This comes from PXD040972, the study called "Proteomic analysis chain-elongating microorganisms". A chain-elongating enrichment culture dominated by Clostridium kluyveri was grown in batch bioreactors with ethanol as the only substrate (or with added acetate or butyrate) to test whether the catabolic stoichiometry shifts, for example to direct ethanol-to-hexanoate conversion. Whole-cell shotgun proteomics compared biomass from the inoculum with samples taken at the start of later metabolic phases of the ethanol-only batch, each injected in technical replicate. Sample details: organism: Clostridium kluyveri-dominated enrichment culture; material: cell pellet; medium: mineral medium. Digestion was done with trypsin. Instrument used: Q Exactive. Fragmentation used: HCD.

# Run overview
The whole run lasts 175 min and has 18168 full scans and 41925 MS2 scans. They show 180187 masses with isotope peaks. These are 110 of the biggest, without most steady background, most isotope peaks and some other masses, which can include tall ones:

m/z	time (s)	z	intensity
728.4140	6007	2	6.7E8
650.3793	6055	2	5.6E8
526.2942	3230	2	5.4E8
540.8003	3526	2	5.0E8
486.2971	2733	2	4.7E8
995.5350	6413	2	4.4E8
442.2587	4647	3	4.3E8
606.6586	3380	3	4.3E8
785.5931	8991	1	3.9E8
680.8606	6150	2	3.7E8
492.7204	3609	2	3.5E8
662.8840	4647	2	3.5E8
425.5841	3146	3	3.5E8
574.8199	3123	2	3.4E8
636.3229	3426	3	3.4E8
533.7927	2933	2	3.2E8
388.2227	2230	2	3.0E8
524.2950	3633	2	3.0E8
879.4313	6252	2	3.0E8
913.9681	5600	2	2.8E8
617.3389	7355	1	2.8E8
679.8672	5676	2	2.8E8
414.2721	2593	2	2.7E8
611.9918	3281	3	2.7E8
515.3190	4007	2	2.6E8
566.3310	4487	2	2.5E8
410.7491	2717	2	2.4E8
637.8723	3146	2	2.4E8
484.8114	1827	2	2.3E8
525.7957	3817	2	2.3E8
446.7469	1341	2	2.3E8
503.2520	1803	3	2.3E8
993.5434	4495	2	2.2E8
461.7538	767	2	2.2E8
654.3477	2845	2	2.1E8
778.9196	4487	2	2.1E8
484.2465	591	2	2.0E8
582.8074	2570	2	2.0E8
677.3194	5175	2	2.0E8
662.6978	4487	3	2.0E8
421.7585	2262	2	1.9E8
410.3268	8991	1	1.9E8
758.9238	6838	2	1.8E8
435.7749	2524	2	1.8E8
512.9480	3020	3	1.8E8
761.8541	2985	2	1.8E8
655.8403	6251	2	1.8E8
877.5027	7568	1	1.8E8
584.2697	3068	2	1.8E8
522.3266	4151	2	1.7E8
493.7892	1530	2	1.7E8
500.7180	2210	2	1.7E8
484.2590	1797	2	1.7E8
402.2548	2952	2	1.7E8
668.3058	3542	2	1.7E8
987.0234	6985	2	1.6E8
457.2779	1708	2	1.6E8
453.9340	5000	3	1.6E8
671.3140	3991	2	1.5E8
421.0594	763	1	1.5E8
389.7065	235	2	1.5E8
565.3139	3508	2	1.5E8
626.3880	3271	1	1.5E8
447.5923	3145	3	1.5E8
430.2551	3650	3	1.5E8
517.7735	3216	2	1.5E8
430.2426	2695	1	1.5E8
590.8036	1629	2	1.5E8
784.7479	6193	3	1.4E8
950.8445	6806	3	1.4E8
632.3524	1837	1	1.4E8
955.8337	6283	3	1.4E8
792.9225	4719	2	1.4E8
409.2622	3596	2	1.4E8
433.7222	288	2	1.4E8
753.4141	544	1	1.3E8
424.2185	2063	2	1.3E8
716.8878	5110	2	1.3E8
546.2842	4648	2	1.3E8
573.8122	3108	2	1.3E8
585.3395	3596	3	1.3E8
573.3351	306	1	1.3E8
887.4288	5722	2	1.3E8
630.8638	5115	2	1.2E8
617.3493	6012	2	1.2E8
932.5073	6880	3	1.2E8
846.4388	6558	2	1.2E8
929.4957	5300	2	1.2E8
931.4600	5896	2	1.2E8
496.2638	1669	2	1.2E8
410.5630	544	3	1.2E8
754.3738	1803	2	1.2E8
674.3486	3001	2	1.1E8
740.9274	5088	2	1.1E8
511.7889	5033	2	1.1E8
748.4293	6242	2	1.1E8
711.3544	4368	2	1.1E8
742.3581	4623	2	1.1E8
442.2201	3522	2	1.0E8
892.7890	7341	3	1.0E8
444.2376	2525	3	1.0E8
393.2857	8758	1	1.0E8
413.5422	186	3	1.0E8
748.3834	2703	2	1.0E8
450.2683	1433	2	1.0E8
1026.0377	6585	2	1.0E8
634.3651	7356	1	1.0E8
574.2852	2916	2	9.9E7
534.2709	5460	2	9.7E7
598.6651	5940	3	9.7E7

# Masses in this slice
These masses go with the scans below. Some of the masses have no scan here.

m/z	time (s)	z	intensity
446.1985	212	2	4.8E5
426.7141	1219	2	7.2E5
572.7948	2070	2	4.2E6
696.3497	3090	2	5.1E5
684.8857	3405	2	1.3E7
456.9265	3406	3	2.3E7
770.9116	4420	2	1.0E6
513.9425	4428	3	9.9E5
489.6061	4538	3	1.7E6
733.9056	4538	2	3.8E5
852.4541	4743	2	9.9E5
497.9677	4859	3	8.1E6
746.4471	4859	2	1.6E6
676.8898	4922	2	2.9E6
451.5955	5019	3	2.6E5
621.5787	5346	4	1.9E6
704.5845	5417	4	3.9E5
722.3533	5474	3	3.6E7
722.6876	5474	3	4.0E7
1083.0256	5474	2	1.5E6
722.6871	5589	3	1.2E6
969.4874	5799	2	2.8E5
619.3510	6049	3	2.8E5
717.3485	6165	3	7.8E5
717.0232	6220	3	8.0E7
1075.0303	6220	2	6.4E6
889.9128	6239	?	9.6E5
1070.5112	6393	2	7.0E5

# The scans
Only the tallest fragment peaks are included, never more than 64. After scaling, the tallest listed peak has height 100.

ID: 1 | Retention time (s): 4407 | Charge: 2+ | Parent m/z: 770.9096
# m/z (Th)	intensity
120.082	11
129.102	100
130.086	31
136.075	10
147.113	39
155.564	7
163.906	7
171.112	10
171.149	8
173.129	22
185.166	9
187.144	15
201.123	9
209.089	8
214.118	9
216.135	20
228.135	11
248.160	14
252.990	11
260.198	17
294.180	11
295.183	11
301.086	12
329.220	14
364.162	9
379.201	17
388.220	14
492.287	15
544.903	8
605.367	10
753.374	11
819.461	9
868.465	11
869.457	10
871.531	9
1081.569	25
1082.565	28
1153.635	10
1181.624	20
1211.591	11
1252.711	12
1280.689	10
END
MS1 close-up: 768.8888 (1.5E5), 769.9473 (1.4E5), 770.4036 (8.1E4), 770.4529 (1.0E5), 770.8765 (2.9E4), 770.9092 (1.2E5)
Proposed peptide: SKLDNYDVIIMTK with an M+1 precursor
Confidence: high
Matched peaks:
m/z 147.11: y1 +K
m/z 248.16: y2 +T
m/z 379.20: y3 +M
m/z 492.29: y4 +I
m/z 605.37: y5 +I
m/z 819.46: y7 +DV
m/z 1211.59: y10 +DNY
m/z 216.14: b2 +SK
m/z 329.22: b3 +L
m/z 129.10: y1-18
m/z 130.09: y1-17
m/z 136.08: imm(Y)

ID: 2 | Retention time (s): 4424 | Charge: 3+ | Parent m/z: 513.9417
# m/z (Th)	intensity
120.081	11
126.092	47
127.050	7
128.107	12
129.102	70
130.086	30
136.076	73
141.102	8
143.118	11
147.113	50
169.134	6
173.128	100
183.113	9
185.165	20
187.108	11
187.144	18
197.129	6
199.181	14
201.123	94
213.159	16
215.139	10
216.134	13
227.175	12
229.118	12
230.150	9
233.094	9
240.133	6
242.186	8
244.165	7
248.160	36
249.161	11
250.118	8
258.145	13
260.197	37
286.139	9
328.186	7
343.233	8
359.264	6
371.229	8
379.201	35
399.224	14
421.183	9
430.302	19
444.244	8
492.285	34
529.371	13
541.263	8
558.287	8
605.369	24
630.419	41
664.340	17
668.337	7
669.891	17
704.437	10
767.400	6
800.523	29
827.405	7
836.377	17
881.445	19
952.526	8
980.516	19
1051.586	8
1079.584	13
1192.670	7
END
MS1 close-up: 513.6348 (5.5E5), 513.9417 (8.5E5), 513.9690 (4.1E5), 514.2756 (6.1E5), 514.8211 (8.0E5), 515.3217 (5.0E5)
Proposed peptide: SKLDNYDVIIMTK
Confidence: high
Matched peaks:
m/z 147.11: y1 +K
m/z 248.16: y2 +T
m/z 379.20: y3 +M
m/z 492.29: y4 +I
m/z 605.37: y5 +I
m/z 704.44: y6 +V
m/z 216.13: b2 +SK
m/z 444.24: b4 +LD
m/z 558.29: b5 +N
m/z 836.38: b7 +YD
m/z 129.10: y1-18
m/z 130.09: y1-17
m/z 230.15: y2-18
m/z 541.26: b5-17
m/z 328.19: DVI internal
m/z 136.08: imm(Y)

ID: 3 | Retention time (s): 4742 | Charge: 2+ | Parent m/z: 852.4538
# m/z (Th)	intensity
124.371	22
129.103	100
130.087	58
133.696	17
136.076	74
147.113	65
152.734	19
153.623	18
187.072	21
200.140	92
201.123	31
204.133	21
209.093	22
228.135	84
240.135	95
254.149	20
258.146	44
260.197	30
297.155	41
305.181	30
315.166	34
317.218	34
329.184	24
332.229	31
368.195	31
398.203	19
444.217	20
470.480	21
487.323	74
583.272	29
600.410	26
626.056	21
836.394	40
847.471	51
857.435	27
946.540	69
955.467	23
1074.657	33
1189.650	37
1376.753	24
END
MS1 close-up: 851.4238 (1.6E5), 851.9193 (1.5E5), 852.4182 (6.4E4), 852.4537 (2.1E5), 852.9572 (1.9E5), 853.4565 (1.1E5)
Proposed peptide: GSIADADKVC[+57.0215]SIGLGLK
Confidence: high
Matched peaks:
m/z 147.11: y1 +K
m/z 260.20: y2 +L
m/z 317.22: y3 +G
m/z 487.32: y5 +GL
m/z 600.41: y6 +I
m/z 847.47: y8 +C[+57.0215]S
m/z 946.54: y9 +V
m/z 1189.65: y11 +DK
m/z 258.15: b3 +GSI
m/z 329.18: b4 +A
m/z 857.44: b9
m/z 129.10: y1-18
m/z 130.09: y1-17
m/z 240.14: b3-18
m/z 187.07: AD internal
m/z 201.12: SI internal
m/z 228.14: GLG internal
m/z 315.17: ADK internal

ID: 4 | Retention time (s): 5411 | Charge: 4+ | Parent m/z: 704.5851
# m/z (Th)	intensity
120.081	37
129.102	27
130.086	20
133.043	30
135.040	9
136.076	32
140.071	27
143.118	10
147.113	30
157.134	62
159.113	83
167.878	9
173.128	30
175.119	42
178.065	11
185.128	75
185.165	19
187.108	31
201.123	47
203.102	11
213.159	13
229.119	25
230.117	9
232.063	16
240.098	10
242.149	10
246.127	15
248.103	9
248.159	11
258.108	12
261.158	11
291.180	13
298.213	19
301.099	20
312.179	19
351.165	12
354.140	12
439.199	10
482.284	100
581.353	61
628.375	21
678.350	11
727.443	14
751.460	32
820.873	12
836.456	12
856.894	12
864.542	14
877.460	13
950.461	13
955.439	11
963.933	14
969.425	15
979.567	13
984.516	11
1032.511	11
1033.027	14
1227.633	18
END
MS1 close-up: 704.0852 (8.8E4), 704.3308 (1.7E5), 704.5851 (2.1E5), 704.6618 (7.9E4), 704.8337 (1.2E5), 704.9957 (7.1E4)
Proposed peptide: IALAC[+57.0215]C[+57.0215]INM[+15.9949]C[+57.0215]GAVHC[+57.0215]SDIGLVGIHR with an M+2 precursor
Confidence: fairly high
Matched peaks:
m/z 175.12: y1 +R
m/z 312.18: y2 +H
m/z 482.28: y4 +GI
m/z 581.35: y5 +V
m/z 291.18: y5(2+)
m/z 751.46: y7 +GL
m/z 864.54: y8 +I
m/z 979.57: y9 +D
m/z 185.13: b2 +IA
m/z 298.21: b3 +L
m/z 157.13: a2
m/z 133.04: imm(C(cam))

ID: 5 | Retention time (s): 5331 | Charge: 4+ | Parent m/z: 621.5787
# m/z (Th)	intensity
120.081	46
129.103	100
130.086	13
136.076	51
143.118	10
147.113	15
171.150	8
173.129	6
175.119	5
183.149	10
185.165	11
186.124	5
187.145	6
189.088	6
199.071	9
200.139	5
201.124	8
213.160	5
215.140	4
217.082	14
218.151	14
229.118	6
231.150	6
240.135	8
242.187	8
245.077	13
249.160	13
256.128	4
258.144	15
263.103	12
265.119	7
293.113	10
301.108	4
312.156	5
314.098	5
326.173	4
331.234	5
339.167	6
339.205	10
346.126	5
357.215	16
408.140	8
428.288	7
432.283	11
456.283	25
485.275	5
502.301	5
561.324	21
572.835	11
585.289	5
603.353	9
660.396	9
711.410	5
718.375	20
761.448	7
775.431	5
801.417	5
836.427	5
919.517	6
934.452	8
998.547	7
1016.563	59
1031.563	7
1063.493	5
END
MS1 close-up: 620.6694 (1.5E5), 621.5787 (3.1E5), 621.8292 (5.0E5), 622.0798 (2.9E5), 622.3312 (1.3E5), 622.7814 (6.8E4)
Proposed peptide: KEVVFDTDEYIKPGTTVETLAK
Confidence: high
Matched peaks:
m/z 147.11: y1 +K
m/z 218.15: y2 +A
m/z 331.23: y3 +L
m/z 432.28: y4 +T
m/z 561.32: y5 +E
m/z 660.40: y6 +V
m/z 761.45: y7 +T
m/z 919.52: y9 +GT
m/z 1016.56: y10 +P
m/z 572.84: y11(2+) +K
m/z 775.43: y14(2+) +EYI
m/z 258.14: b2 +KE
m/z 357.22: b3 +V
m/z 456.28: b4 +V
m/z 603.35: b5 +F
m/z 718.38: b6 +D
m/z 934.45: b8 +TD
m/z 1063.49: b9 +E
m/z 129.10: y1-18
m/z 130.09: y1-17
m/z 200.14: y2-18
m/z 201.12: y2-17
m/z 998.55: y10-18
m/z 240.14: b2-18
m/z 339.21: b3-18
m/z 801.42: b7-18
m/z 428.29: a4
m/z 187.15: TL-28 internal
m/z 189.09: DT-28 internal
m/z 199.07: DT-18 internal
m/z 215.14: TL internal
m/z 217.08: DT internal
m/z 229.12: EV internal
m/z 242.19: IK internal
m/z 245.08: DE internal
m/z 256.13: PGT internal
m/z 263.10: FD internal
m/z 265.12: EY-28 internal
m/z 293.11: EY internal
m/z 346.13: TDE internal
m/z 408.14: DEY internal
m/z 502.30: YIKP internal
m/z 585.29: PGTTVE internal
m/z 120.08: imm(F)
m/z 136.08: imm(Y)

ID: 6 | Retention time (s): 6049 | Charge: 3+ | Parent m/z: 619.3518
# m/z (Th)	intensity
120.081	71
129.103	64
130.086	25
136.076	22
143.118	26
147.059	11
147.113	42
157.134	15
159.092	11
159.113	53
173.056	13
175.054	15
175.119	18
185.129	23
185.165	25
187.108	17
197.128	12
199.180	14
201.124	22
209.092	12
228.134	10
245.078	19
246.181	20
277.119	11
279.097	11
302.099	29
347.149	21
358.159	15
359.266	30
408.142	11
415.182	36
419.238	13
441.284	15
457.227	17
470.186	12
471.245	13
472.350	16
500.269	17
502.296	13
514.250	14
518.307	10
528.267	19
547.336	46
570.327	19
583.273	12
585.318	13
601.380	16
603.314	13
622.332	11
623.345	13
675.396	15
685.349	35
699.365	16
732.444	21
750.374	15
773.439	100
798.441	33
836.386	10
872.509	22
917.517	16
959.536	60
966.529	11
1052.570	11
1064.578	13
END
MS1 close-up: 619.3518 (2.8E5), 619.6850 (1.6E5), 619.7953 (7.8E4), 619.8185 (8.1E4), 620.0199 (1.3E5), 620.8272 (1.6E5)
Proposed peptide: VNKVEDIVSVGDEILVK
Confidence: high
Matched peaks:
m/z 147.11: y1 +K
m/z 246.18: y2 +V
m/z 359.27: y3 +L
m/z 472.35: y4 +I
m/z 773.44: y7 +GDE
m/z 872.51: y8 +V
m/z 959.54: y9 +S
m/z 441.28: b4
m/z 570.33: b5 +E
m/z 685.35: b6 +D
m/z 798.44: b7 +I
m/z 129.10: y1-18
m/z 130.09: y1-17
m/z 966.53: b9-18
m/z 302.10: GDE internal
m/z 358.16: EDI internal
m/z 415.18: GDEI internal
m/z 457.23: VEDI internal
m/z 471.25: DEIL internal

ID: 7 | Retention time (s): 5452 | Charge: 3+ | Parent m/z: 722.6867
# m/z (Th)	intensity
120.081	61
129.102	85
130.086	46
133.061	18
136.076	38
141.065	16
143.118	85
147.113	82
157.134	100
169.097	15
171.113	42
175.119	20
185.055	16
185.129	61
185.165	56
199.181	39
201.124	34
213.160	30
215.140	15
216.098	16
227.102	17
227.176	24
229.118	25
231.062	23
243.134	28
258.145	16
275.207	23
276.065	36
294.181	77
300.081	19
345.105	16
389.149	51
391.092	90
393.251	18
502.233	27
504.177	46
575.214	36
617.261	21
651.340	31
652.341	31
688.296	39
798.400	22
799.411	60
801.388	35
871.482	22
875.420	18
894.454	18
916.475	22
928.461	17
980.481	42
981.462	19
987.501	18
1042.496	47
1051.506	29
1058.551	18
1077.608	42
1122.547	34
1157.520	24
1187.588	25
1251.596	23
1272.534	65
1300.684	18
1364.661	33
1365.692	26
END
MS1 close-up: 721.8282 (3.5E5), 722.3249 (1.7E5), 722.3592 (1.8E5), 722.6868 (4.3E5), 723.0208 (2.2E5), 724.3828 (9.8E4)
Proposed peptide: LADC[+57.0215]DLIIEAASEDM[+15.9949]NIKK with an M+1 precursor
Confidence: high
Matched peaks:
m/z 147.11: y1 +K
m/z 275.21: y2 +K
m/z 980.48: y8
m/z 1051.51: y9 +A
m/z 1122.55: y10 +A
m/z 1251.60: y11 +E
m/z 1364.66: y12 +I
m/z 185.13: b2 +LA
m/z 575.21: b5 +DC[+57.0215]D
m/z 688.30: b6 +L
m/z 801.39: b7 +I
m/z 129.10: y1-18
m/z 130.09: y1-17
m/z 875.42: y7-18
m/z 916.48: y8-64
m/z 1058.55: y10-64
m/z 1187.59: y11-64
m/z 1300.68: y12-64
m/z 157.13: a2
m/z 389.15: C[+57.0215]DL internal
m/z 391.09: DC[+57.0215]D internal
m/z 502.23: C[+57.0215]DLI internal
m/z 504.18: DC[+57.0215]DL internal

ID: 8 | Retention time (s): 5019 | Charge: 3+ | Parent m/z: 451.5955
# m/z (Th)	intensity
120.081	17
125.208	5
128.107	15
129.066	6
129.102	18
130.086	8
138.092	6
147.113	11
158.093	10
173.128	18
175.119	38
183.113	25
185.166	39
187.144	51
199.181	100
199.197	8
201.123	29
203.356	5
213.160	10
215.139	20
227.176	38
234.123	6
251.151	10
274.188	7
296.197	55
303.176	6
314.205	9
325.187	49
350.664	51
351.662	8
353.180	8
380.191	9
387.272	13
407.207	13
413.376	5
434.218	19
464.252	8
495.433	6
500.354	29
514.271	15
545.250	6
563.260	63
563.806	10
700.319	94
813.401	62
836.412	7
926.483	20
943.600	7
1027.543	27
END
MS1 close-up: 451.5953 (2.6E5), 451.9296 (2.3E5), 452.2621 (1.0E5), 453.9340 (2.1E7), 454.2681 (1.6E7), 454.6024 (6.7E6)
Proposed peptide: ILVTLLHEMQR
Confidence: high
Matched peaks:
m/z 175.12: y1 +R
m/z 303.18: y2 +Q
m/z 434.22: y3 +M
m/z 563.26: y4 +E
m/z 700.32: y5 +H
m/z 350.66: y5(2+)
m/z 813.40: y6 +L
m/z 407.21: y6(2+)
m/z 926.48: y7 +L
m/z 1027.54: y8 +T
m/z 514.27: y8(2+)
m/z 563.81: y9(2+) +V
m/z 227.18: b2 +IL
m/z 158.09: y1-17
m/z 545.25: y4-18
m/z 199.18: a2
m/z 173.13: VT-28 internal
m/z 183.11: VT-18 internal
m/z 185.17: LV-28 internal
m/z 187.14: TL-28 internal
m/z 201.12: VT internal
m/z 213.16: LV internal
m/z 215.14: TL internal
m/z 251.15: LH internal
m/z 296.20: LVT-18 internal
m/z 314.21: LVT internal
m/z 380.19: LHE internal

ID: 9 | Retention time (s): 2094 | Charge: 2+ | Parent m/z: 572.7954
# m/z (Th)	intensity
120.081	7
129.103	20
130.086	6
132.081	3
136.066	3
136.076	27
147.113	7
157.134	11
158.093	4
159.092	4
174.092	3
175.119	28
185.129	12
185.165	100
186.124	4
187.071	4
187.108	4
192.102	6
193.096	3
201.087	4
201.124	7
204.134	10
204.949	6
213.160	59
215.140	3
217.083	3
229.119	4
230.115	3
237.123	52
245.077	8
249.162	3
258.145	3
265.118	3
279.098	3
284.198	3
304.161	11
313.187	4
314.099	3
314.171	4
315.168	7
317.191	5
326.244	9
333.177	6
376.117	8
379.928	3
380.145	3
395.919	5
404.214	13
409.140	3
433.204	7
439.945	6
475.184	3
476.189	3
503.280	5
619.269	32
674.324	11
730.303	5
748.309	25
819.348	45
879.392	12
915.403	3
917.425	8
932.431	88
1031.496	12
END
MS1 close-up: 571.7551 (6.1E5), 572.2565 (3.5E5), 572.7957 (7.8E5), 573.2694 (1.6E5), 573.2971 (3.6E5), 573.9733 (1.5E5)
Proposed peptide: IVLAEGEEER
Confidence: high
Matched peaks:
m/z 175.12: y1 +R
m/z 304.16: y2 +E
m/z 433.20: y3 +E
m/z 619.27: y5 +GE
m/z 748.31: y6 +E
m/z 819.35: y7 +A
m/z 932.43: y8 +L
m/z 1031.50: y9 +V
m/z 213.16: b2 +IV
m/z 326.24: b3 +L
m/z 158.09: y1-17
m/z 730.30: y6-18
m/z 915.40: y8-17
m/z 185.17: a2
m/z 157.13: LA-28 internal
m/z 185.13: LA internal
m/z 187.07: EG internal
m/z 201.09: AE internal
m/z 284.20: VLA internal
m/z 314.17: LAE internal

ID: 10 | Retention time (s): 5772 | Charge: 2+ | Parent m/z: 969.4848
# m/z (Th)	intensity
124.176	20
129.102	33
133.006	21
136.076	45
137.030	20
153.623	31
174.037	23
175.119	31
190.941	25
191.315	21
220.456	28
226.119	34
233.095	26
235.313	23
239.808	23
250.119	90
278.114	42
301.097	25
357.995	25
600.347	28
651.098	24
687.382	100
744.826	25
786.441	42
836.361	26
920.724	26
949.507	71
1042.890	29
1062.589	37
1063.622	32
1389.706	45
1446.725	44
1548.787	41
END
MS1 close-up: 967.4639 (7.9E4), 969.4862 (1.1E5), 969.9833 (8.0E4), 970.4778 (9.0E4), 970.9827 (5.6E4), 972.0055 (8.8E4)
Proposed peptide: NYLTGPDDIYVSPSQIR
Confidence: high
Matched peaks:
m/z 175.12: y1 +R
m/z 600.35: y5
m/z 687.38: y6 +S
m/z 786.44: y7 +V
m/z 949.51: y8 +Y
m/z 1062.59: y9 +I
m/z 1389.71: y12 +PDD
m/z 1446.73: y13 +G
m/z 278.11: b2 +NY
m/z 250.12: a2
m/z 136.08: imm(Y)

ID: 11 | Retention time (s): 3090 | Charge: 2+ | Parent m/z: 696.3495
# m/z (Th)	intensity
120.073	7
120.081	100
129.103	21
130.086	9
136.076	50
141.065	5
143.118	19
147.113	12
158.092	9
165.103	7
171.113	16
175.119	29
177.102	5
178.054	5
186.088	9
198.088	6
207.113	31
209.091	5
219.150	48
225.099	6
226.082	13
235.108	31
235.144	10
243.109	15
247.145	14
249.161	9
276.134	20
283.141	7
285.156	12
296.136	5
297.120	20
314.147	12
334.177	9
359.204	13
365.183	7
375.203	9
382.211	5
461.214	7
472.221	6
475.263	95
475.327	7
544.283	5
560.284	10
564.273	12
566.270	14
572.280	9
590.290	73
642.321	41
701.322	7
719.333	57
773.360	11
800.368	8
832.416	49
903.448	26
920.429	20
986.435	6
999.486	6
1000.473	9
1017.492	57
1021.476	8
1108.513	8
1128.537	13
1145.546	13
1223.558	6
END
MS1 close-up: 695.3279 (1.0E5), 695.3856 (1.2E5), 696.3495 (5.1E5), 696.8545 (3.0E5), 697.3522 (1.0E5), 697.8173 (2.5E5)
Proposed peptide: VFQNALEN[+0.9840]GGSVR
Confidence: high
Matched peaks:
m/z 175.12: y1 +R
m/z 475.26: y5
m/z 590.29: y6 +N[+0.9840]
m/z 719.33: y7 +E
m/z 832.42: y8 +L
m/z 903.45: y9 +A
m/z 1017.49: y10 +N
m/z 1145.55: y11 +Q
m/z 247.15: b2 +VF
m/z 375.20: b3 +Q
m/z 560.28: b5 +NA
m/z 158.09: y1-17
m/z 572.28: y6-18
m/z 701.32: y7-18
m/z 999.49: y10-18
m/z 1000.47: y10-17
m/z 1128.54: y11-17
m/z 564.27: y11-18(2+)
m/z 472.22: b4-17
m/z 219.15: a2
m/z 186.09: NA internal
m/z 243.11: QN internal
m/z 276.13: FQ internal
m/z 314.15: QNA internal
m/z 461.21: FQNA internal
m/z 120.08: imm(F)

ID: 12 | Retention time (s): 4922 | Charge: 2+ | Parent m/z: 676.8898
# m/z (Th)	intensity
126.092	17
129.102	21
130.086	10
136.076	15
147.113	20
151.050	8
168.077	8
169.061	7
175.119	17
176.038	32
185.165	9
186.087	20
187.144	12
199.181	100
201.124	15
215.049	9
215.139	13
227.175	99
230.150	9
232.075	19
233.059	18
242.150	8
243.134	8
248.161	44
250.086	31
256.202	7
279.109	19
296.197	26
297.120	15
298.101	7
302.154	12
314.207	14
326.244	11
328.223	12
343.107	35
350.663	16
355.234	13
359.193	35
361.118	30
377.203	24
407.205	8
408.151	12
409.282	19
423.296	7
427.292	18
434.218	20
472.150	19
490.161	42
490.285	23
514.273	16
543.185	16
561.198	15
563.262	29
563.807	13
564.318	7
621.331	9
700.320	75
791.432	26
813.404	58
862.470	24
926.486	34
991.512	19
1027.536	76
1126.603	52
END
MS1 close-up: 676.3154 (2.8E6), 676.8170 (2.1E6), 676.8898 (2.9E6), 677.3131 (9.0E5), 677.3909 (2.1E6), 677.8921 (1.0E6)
The same neutral mass as scan 8, at another charge, but 2 min earlier. The peaks in common include that scan's y5, y5(2+), y6, y6(2+), y7, y8, y8(2+) and y9(2+).
Proposed peptide: ILVTLLHEMQR
Confidence: high
Matched peaks:
m/z 175.12: y1 +R
m/z 434.22: y3 +MQ
m/z 563.26: y4 +E
m/z 700.32: y5 +H
m/z 350.66: y5(2+)
m/z 813.40: y6 +L
m/z 407.21: y6(2+)
m/z 926.49: y7 +L
m/z 1027.54: y8 +T
m/z 514.27: y8(2+)
m/z 1126.60: y9 +V
m/z 563.81: y9(2+)
m/z 227.18: b2 +IL
m/z 326.24: b3 +V
m/z 427.29: b4 +T
m/z 409.28: b4-18
m/z 199.18: a2
m/z 187.14: TL-28 internal
m/z 201.12: VT internal
m/z 215.14: TL internal
m/z 296.20: LVT-18 internal
m/z 314.21: LVT internal
m/z 328.22: TLL internal

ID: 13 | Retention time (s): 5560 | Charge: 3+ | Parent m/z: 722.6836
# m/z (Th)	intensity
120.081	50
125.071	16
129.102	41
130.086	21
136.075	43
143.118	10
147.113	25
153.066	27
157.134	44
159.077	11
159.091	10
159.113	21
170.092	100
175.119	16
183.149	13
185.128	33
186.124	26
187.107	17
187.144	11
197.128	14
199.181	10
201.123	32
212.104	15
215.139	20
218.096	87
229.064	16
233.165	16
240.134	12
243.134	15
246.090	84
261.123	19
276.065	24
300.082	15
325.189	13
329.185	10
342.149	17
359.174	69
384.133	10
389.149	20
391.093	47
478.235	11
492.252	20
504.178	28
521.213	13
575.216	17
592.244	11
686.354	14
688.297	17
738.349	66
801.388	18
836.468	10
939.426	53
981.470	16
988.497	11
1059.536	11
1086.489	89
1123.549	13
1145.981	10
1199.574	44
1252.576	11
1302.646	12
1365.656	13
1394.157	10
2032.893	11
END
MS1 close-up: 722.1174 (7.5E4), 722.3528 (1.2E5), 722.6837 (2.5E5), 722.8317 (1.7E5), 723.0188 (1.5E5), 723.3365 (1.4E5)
Proposed peptide: LADC[+57.0215]DLIIEAASEDM[+15.9949]N[+0.9840]IKK
Confidence: medium
Matched peaks:
m/z 147.11: y1 +K
m/z 981.47: y8
m/z 1123.55: y10 +AA
m/z 1252.58: y11 +E
m/z 1365.66: y12 +I
m/z 185.13: b2 +LA
m/z 575.22: b5 +DC[+57.0215]D
m/z 688.30: b6 +L
m/z 801.39: b7 +I
m/z 129.10: y1-18
m/z 130.09: y1-17
m/z 988.50: y9-64
m/z 1059.54: y10-64
m/z 157.13: a2

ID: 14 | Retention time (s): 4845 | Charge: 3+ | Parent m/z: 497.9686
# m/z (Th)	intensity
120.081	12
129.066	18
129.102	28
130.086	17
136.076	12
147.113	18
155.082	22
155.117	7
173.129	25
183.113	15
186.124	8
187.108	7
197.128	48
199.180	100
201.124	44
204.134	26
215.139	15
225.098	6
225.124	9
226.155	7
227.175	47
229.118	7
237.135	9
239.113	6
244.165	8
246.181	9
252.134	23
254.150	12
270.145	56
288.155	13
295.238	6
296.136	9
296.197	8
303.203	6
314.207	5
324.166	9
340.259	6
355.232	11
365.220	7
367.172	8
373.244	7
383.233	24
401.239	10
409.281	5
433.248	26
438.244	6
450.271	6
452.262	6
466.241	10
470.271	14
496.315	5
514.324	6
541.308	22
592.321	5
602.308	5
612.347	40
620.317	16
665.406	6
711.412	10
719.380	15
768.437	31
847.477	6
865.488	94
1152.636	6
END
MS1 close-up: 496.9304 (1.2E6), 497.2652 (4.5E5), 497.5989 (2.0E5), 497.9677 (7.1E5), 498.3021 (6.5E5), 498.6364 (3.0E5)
Proposed peptide: ILLSSLPGVAASHVK
Confidence: high
Matched peaks:
m/z 147.11: y1 +K
m/z 246.18: y2 +V
m/z 470.27: y4 +SH
m/z 541.31: y5 +A
m/z 612.35: y6 +A
m/z 711.41: y7 +V
m/z 768.44: y8 +G
m/z 865.49: y9 +P
m/z 433.25: y9(2+)
m/z 1152.64: y12 +SSL
m/z 227.18: b2 +IL
m/z 340.26: b3 +L
m/z 514.32: b5 +SS
m/z 129.10: y1-18
m/z 130.09: y1-17
m/z 452.26: y4-18
m/z 847.48: y9-18
m/z 409.28: b4-18
m/z 496.32: b5-18
m/z 199.18: a2
m/z 155.08: PG internal
m/z 173.13: LS-28 internal
m/z 183.11: LS-18 internal
m/z 201.12: LS internal
m/z 225.10: SH internal
m/z 237.14: HV internal
m/z 254.15: PGV internal
m/z 270.15: LSS-18 internal
m/z 288.16: LSS internal
m/z 296.14: ASH internal
m/z 296.20: LLS-18 internal
m/z 314.21: LLS internal
m/z 324.17: SHV internal
m/z 367.17: AASH internal
m/z 401.24: LLSS internal

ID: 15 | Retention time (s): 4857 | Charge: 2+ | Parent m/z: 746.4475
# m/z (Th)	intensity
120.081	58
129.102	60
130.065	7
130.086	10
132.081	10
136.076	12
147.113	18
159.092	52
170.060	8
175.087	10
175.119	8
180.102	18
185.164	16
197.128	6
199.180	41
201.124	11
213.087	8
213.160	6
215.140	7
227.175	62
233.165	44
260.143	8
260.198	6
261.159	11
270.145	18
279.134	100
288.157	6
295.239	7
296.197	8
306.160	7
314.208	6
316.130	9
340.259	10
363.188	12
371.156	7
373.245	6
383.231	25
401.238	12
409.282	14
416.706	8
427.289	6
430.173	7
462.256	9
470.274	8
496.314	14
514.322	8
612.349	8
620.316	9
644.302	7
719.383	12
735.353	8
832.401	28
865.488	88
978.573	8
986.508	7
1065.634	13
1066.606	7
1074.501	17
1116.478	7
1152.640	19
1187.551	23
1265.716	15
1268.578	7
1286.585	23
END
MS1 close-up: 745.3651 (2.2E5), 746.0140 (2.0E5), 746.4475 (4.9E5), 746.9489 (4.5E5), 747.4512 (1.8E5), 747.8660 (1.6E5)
Same neutral mass as scan 14, in a different charge state and at about the same time. Shared peaks include that scan's b2, b3, b5, y1, y4, y6, y9 and y12.
Proposed peptide: ILLSSLPGVAASHVK
Confidence: high
Matched peaks:
m/z 147.11: y1 +K
m/z 470.27: y4 +SHV
m/z 612.35: y6 +AA
m/z 865.49: y9 +PGV
m/z 978.57: y10 +L
m/z 1152.64: y12 +SS
m/z 1265.72: y13 +L
m/z 227.18: b2 +IL
m/z 340.26: b3 +L
m/z 427.29: b4 +S
m/z 514.32: b5 +S
m/z 129.10: y1-18
m/z 130.09: y1-17
m/z 409.28: b4-18
m/z 496.31: b5-18
m/z 199.18: a2
m/z 270.15: LSS-18 internal
m/z 288.16: LSS internal
m/z 296.20: LLS-18 internal
m/z 314.21: LLS internal
m/z 401.24: LLSS internal

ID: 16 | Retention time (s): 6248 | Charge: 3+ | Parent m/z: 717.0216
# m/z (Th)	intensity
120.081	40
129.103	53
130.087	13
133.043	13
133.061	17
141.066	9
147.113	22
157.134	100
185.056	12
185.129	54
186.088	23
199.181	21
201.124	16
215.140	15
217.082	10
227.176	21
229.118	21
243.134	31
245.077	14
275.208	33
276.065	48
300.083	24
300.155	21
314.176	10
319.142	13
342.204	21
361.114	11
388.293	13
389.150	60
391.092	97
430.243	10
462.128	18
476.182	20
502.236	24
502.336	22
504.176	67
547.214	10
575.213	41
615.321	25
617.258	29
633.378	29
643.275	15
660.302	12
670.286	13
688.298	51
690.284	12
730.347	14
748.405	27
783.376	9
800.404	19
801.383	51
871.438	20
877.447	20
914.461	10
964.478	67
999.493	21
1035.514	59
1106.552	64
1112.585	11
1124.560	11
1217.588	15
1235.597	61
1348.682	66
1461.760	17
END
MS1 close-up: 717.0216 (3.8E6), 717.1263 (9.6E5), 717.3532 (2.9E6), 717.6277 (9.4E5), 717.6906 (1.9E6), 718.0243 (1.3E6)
Proposed peptide: LADC[+57.0215]DLIIEAASEDMNIKK
Confidence: high
Matched peaks:
m/z 147.11: y1 +K
m/z 275.21: y2 +K
m/z 388.29: y3 +I
m/z 502.34: y4 +N
m/z 633.38: y5 +M
m/z 748.41: y6 +D
m/z 877.45: y7 +E
m/z 964.48: y8 +S
m/z 1035.51: y9 +A
m/z 1106.55: y10 +A
m/z 1235.60: y11 +E
m/z 1348.68: y12 +I
m/z 1461.76: y13 +I
m/z 185.13: b2 +LA
m/z 300.16: b3 +D
m/z 575.21: b5 +C[+57.0215]D
m/z 688.30: b6 +L
m/z 801.38: b7 +I
m/z 914.46: b8 +I
m/z 129.10: y1-18
m/z 130.09: y1-17
m/z 1217.59: y11-18
m/z 670.29: b6-18
m/z 783.38: b7-18
m/z 157.13: a2
m/z 660.30: a6
m/z 199.18: LI-28 internal
m/z 201.12: DL-28 internal
m/z 215.14: IE-28 internal
m/z 217.08: SE internal
m/z 227.18: LI internal
m/z 229.12: DL internal
m/z 243.13: IE internal
m/z 245.08: ED internal
m/z 276.07: DC[+57.0215] internal
m/z 342.20: DLI internal
m/z 389.15: C[+57.0215]DL internal
m/z 391.09: DC[+57.0215]D internal
m/z 462.13: ADC[+57.0215]D internal
m/z 502.24: C[+57.0215]DLI internal
m/z 504.18: DC[+57.0215]DL internal
m/z 133.04: imm(C(cam))

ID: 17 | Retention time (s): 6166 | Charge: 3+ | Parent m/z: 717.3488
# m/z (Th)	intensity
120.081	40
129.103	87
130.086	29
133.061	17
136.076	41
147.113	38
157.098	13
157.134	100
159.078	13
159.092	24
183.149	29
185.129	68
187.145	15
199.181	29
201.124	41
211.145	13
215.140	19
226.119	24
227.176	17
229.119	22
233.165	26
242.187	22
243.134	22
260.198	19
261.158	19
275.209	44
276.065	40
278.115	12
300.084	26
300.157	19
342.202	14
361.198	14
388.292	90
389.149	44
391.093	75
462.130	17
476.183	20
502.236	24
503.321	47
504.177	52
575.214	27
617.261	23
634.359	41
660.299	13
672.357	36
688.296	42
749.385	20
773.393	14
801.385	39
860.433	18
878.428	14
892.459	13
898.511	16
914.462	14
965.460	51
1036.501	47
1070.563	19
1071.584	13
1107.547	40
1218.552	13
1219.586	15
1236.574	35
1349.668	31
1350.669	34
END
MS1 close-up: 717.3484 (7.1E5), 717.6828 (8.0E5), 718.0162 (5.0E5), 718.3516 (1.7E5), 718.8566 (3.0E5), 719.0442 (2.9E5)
Against scan 16, this peptide measures about 0.98 Da heavier. The peaks in common include that scan's b3, b5, b6, b7, b8, y1, y2 and y3. Moved by the same mass: scan 16's y4 to 503.32, y5 to 634.36, y6 to 749.39, y7 to 878.43, y8 to 965.46.
Proposed peptide: LADC[+57.0215]DLIIEAASEDMN[+0.9840]IKK
Confidence: high
Matched peaks:
m/z 147.11: y1 +K
m/z 275.21: y2 +K
m/z 388.29: y3 +I
m/z 503.32: y4 +N[+0.9840]
m/z 634.36: y5 +M
m/z 749.39: y6 +D
m/z 878.43: y7 +E
m/z 965.46: y8 +S
m/z 1036.50: y9 +A
m/z 1107.55: y10 +A
m/z 1236.57: y11 +E
m/z 1349.67: y12 +I
m/z 185.13: b2 +LA
m/z 300.16: b3 +D
m/z 575.21: b5 +C[+57.0215]D
m/z 688.30: b6 +L
m/z 801.39: b7 +I
m/z 914.46: b8 +I
m/z 129.10: y1-18
m/z 130.09: y1-17
m/z 860.43: y7-18
m/z 1218.55: y11-18
m/z 157.13: a2
m/z 660.30: a6
m/z 773.39: a7
m/z 159.08: AS internal
m/z 199.18: LI-28 internal
m/z 201.12: DL-28 internal
m/z 215.14: IE-28 internal
m/z 227.18: LI internal
m/z 229.12: DL internal
m/z 242.19: IK internal
m/z 243.13: IE internal
m/z 276.07: DC[+57.0215] internal
m/z 342.20: DLI internal
m/z 389.15: C[+57.0215]DL internal
m/z 391.09: DC[+57.0215]D internal
m/z 462.13: ADC[+57.0215]D internal
m/z 502.24: C[+57.0215]DLI internal
m/z 504.18: DC[+57.0215]DL internal
m/z 1350.67: y12 iso1

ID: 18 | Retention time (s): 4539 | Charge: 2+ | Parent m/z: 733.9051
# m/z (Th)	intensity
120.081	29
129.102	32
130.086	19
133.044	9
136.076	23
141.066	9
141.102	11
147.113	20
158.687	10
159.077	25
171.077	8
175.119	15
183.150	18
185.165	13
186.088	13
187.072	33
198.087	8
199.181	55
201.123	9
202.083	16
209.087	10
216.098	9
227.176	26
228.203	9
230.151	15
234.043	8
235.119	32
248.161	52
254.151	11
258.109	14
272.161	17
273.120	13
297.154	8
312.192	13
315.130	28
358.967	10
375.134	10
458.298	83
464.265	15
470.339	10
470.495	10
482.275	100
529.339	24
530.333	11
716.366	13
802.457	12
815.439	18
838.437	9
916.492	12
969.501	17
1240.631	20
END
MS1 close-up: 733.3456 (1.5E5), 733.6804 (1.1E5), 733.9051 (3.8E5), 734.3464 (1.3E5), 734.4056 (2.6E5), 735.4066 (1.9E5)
Proposed peptide: LITGLMENIPHTK
Confidence: fairly high
Matched peaks:
m/z 147.11: y1 +K
m/z 248.16: y2 +T
m/z 482.28: y4 +PH
m/z 838.44: y7 +ENI
m/z 969.50: y8 +M
m/z 1240.63: y11 +TGL
m/z 227.18: b2 +LI
m/z 129.10: y1-18
m/z 130.09: y1-17
m/z 230.15: y2-18
m/z 464.27: y4-18
m/z 199.18: a2
m/z 254.15: ITG-18 internal
m/z 272.16: ITG internal
m/z 375.13: MEN internal

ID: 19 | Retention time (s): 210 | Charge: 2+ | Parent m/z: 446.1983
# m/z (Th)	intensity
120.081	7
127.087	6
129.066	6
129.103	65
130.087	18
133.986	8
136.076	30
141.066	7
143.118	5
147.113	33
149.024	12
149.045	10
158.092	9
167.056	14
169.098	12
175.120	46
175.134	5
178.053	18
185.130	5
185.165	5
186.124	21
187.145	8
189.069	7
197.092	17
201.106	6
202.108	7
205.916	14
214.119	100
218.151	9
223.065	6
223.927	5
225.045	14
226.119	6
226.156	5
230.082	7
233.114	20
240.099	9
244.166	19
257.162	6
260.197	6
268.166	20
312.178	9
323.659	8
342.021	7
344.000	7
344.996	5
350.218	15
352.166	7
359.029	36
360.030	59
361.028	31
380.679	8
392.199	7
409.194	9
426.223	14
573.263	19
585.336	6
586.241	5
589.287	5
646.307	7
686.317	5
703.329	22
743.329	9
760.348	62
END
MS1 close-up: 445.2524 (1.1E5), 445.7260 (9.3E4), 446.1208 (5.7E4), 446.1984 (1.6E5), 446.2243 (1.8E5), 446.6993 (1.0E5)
Proposed peptide: MGGGYNHR
Confidence: high
Matched peaks:
m/z 175.12: y1 +R
m/z 312.18: y2 +H
m/z 426.22: y3 +N
m/z 589.29: y4 +Y
m/z 646.31: y5 +G
m/z 323.66: y5(2+)
m/z 703.33: y6 +G
m/z 352.17: y6(2+)
m/z 760.35: y7 +G
m/z 380.68: y7(2+)
m/z 189.07: b2 +MG
m/z 158.09: y1-17
m/z 409.19: y3-17
m/z 743.33: y7-17
m/z 136.08: imm(Y)

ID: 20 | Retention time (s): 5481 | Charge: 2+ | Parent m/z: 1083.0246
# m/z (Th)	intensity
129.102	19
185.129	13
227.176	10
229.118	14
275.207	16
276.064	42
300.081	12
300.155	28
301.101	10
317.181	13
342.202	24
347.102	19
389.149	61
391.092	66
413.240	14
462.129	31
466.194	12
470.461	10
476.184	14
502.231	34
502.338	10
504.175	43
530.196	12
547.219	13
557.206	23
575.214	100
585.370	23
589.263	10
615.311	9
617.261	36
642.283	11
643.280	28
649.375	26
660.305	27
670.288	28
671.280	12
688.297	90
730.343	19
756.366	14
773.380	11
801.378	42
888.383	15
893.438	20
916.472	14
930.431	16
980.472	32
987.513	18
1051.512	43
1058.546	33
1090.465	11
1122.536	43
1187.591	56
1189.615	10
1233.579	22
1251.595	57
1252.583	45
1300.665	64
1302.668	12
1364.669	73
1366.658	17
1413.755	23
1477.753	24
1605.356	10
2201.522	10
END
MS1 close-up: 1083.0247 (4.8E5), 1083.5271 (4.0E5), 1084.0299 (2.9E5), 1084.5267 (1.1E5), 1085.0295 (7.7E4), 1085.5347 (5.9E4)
Compared with scan 16, this peptide measures about 15.99 Da heavier. Shared peaks include that scan's b2, b3, b5, b6, b7, y2 and y4. Moved by the same mass: scan 16's y5 to 649.38, y7 to 893.44, y8 to 980.47, y9 to 1051.51, y10 to 1122.54.
Proposed peptide: LADC[+57.0215]DLIIEAASEDM[+15.9949]NIKK
Confidence: high
Matched peaks:
m/z 275.21: y2 +KK
m/z 502.34: y4 +NI
m/z 649.38: y5 +M[+15.9949]
m/z 893.44: y7 +ED
m/z 980.47: y8 +S
m/z 1051.51: y9 +A
m/z 1122.54: y10 +A
m/z 1251.60: y11 +E
m/z 1364.67: y12 +I
m/z 1477.75: y13 +I
m/z 185.13: b2 +LA
m/z 300.16: b3 +D
m/z 575.21: b5 +C[+57.0215]D
m/z 688.30: b6 +L
m/z 801.38: b7 +I
m/z 129.10: y1-18
m/z 585.37: y5-64
m/z 916.47: y8-64
m/z 987.51: y9-64
m/z 1058.55: y10-64
m/z 1187.59: y11-64
m/z 1233.58: y11-18
m/z 1413.76: y13-64
m/z 557.21: b5-18
m/z 670.29: b6-18
m/z 547.22: a5
m/z 660.31: a6
m/z 227.18: LI internal
m/z 229.12: DL internal
m/z 276.06: DC[+57.0215] internal
m/z 342.20: DLI internal
m/z 347.10: ADC[+57.0215] internal
m/z 389.15: C[+57.0215]DL internal
m/z 391.09: DC[+57.0215]D internal
m/z 462.13: ADC[+57.0215]D internal
m/z 502.23: C[+57.0215]DLI internal
m/z 504.18: DC[+57.0215]DL internal

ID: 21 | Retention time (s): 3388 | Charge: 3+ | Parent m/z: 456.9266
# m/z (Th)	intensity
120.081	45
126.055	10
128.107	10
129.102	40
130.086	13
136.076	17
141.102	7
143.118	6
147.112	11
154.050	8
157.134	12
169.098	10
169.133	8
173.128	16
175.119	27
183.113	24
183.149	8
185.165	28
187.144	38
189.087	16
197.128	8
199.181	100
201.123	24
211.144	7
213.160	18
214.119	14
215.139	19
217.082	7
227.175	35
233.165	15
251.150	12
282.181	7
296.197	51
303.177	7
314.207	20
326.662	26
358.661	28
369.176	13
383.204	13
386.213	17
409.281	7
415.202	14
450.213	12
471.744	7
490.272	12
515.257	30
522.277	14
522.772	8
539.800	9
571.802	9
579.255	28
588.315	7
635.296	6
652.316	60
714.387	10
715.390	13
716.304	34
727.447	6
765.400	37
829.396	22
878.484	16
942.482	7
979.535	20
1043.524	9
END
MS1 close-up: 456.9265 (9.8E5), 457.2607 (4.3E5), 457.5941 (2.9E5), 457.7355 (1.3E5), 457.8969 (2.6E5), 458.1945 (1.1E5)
Relative to scan 12, the neutral mass is about 15.99 Da heavier. Shared peaks include that scan's b2 and y1. Shifted by that mass, divided by the ion's charge: that scan's y3 to 450.21, y4 to 579.26, y5(2+) to 358.66, y6 to 829.40, y6(2+) to 415.20.
Proposed peptide: ILVTLLHEM[+15.9949]QR
Confidence: high
Matched peaks:
m/z 175.12: y1 +R
m/z 303.18: y2 +Q
m/z 450.21: y3 +M[+15.9949]
m/z 579.26: y4 +E
m/z 358.66: y5(2+) +H
m/z 829.40: y6 +L
m/z 415.20: y6(2+)
m/z 942.48: y7 +L
m/z 471.74: y7(2+)
m/z 1043.52: y8 +T
m/z 571.80: y9(2+) +V
m/z 227.18: b2 +IL
m/z 386.21: y3-64
m/z 515.26: y4-64
m/z 652.32: y5-64
m/z 326.66: y5-64(2+)
m/z 765.40: y6-64
m/z 383.20: y6-64(2+)
m/z 878.48: y7-64
m/z 979.54: y8-64
m/z 539.80: y9-64(2+)
m/z 409.28: b4-18
m/z 199.18: a2
m/z 296.20: LVT-18 internal
m/z 314.21: LVT internal

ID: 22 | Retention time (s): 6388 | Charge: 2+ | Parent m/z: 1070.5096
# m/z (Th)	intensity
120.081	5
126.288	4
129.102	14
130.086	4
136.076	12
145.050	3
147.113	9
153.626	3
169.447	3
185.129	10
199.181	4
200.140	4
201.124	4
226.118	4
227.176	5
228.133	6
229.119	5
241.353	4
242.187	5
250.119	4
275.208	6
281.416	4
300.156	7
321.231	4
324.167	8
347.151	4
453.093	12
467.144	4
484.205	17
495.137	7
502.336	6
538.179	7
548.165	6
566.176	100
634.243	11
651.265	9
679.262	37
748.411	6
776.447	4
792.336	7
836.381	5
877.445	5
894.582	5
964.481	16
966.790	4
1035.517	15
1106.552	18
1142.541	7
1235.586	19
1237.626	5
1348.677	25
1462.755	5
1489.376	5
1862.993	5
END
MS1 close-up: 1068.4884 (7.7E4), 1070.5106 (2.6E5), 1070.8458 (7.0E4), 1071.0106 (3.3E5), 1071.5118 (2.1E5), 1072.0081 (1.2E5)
Relative to scan 16, this peptide measures about 9.04 Da lighter. Recurring here: scan 16's y4, y6, y7, y8, y9, y10, y11 and y12. Shifted by that mass: scan 16's b5 to 566.18, b6 to 679.26, b7 to 792.34.
Proposed peptide: LADC[+47.9847]DLIIEAASEDMNIKK
Confidence: fairly high
Matched peaks:
m/z 147.11: y1 +K
m/z 275.21: y2 +K
m/z 502.34: y4 +NI
m/z 748.41: y6 +DM
m/z 877.45: y7 +E
m/z 964.48: y8 +S
m/z 1035.52: y9 +A
m/z 1106.55: y10 +A
m/z 1235.59: y11 +E
m/z 1348.68: y12 +I
m/z 185.13: b2 +LA
m/z 300.16: b3 +D
m/z 566.18: b5 +C[+47.9847]D
m/z 679.26: b6 +L
m/z 792.34: b7 +I
m/z 129.10: y1-18
m/z 130.09: y1-17
m/z 548.17: b5-18
m/z 538.18: a5
m/z 651.27: a6
m/z 199.18: LI-28 internal
m/z 200.14: NI-28 internal
m/z 201.12: DL-28 internal
m/z 227.18: LI internal
m/z 228.13: NI internal
m/z 229.12: DL internal
m/z 242.19: IK internal
m/z 453.09: ADC[+47.9847]D internal
m/z 495.14: DC[+47.9847]DL internal

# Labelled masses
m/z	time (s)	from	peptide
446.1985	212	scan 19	MGGGYNHR
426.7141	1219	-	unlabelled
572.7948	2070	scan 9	IVLAEGEEER
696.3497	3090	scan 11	VFQNALEN[+0.9840]GGSVR
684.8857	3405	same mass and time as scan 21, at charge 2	ILVTLLHEM[+15.9949]QR
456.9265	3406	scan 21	ILVTLLHEM[+15.9949]QR
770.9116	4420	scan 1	SKLDNYDVIIMTK with an M+1 precursor
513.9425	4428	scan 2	SKLDNYDVIIMTK
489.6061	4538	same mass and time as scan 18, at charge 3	LITGLMENIPHTK
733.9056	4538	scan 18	LITGLMENIPHTK
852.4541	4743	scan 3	GSIADADKVC[+57.0215]SIGLGLK
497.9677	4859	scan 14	ILLSSLPGVAASHVK
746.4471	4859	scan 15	ILLSSLPGVAASHVK
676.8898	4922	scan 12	ILVTLLHEMQR
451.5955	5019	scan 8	ILVTLLHEMQR
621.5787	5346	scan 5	KEVVFDTDEYIKPGTTVETLAK
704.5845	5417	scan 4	IALAC[+57.0215]C[+57.0215]INM[+15.9949]C[+57.0215]GAVHC[+57.0215]SDIGLVGIHR with an M+2 precursor
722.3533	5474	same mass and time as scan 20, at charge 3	LADC[+57.0215]DLIIEAASEDM[+15.9949]NIKK
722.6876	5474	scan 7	LADC[+57.0215]DLIIEAASEDM[+15.9949]NIKK with an M+1 precursor
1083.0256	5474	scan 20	LADC[+57.0215]DLIIEAASEDM[+15.9949]NIKK
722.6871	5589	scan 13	LADC[+57.0215]DLIIEAASEDM[+15.9949]N[+0.9840]IKK (uncertain)
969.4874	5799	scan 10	NYLTGPDDIYVSPSQIR
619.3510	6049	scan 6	VNKVEDIVSVGDEILVK
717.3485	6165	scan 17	LADC[+57.0215]DLIIEAASEDMN[+0.9840]IKK
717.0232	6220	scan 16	LADC[+57.0215]DLIIEAASEDMNIKK
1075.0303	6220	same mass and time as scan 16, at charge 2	LADC[+57.0215]DLIIEAASEDMNIKK
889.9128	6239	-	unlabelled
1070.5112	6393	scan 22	LADC[+47.9847]DLIIEAASEDMNIKK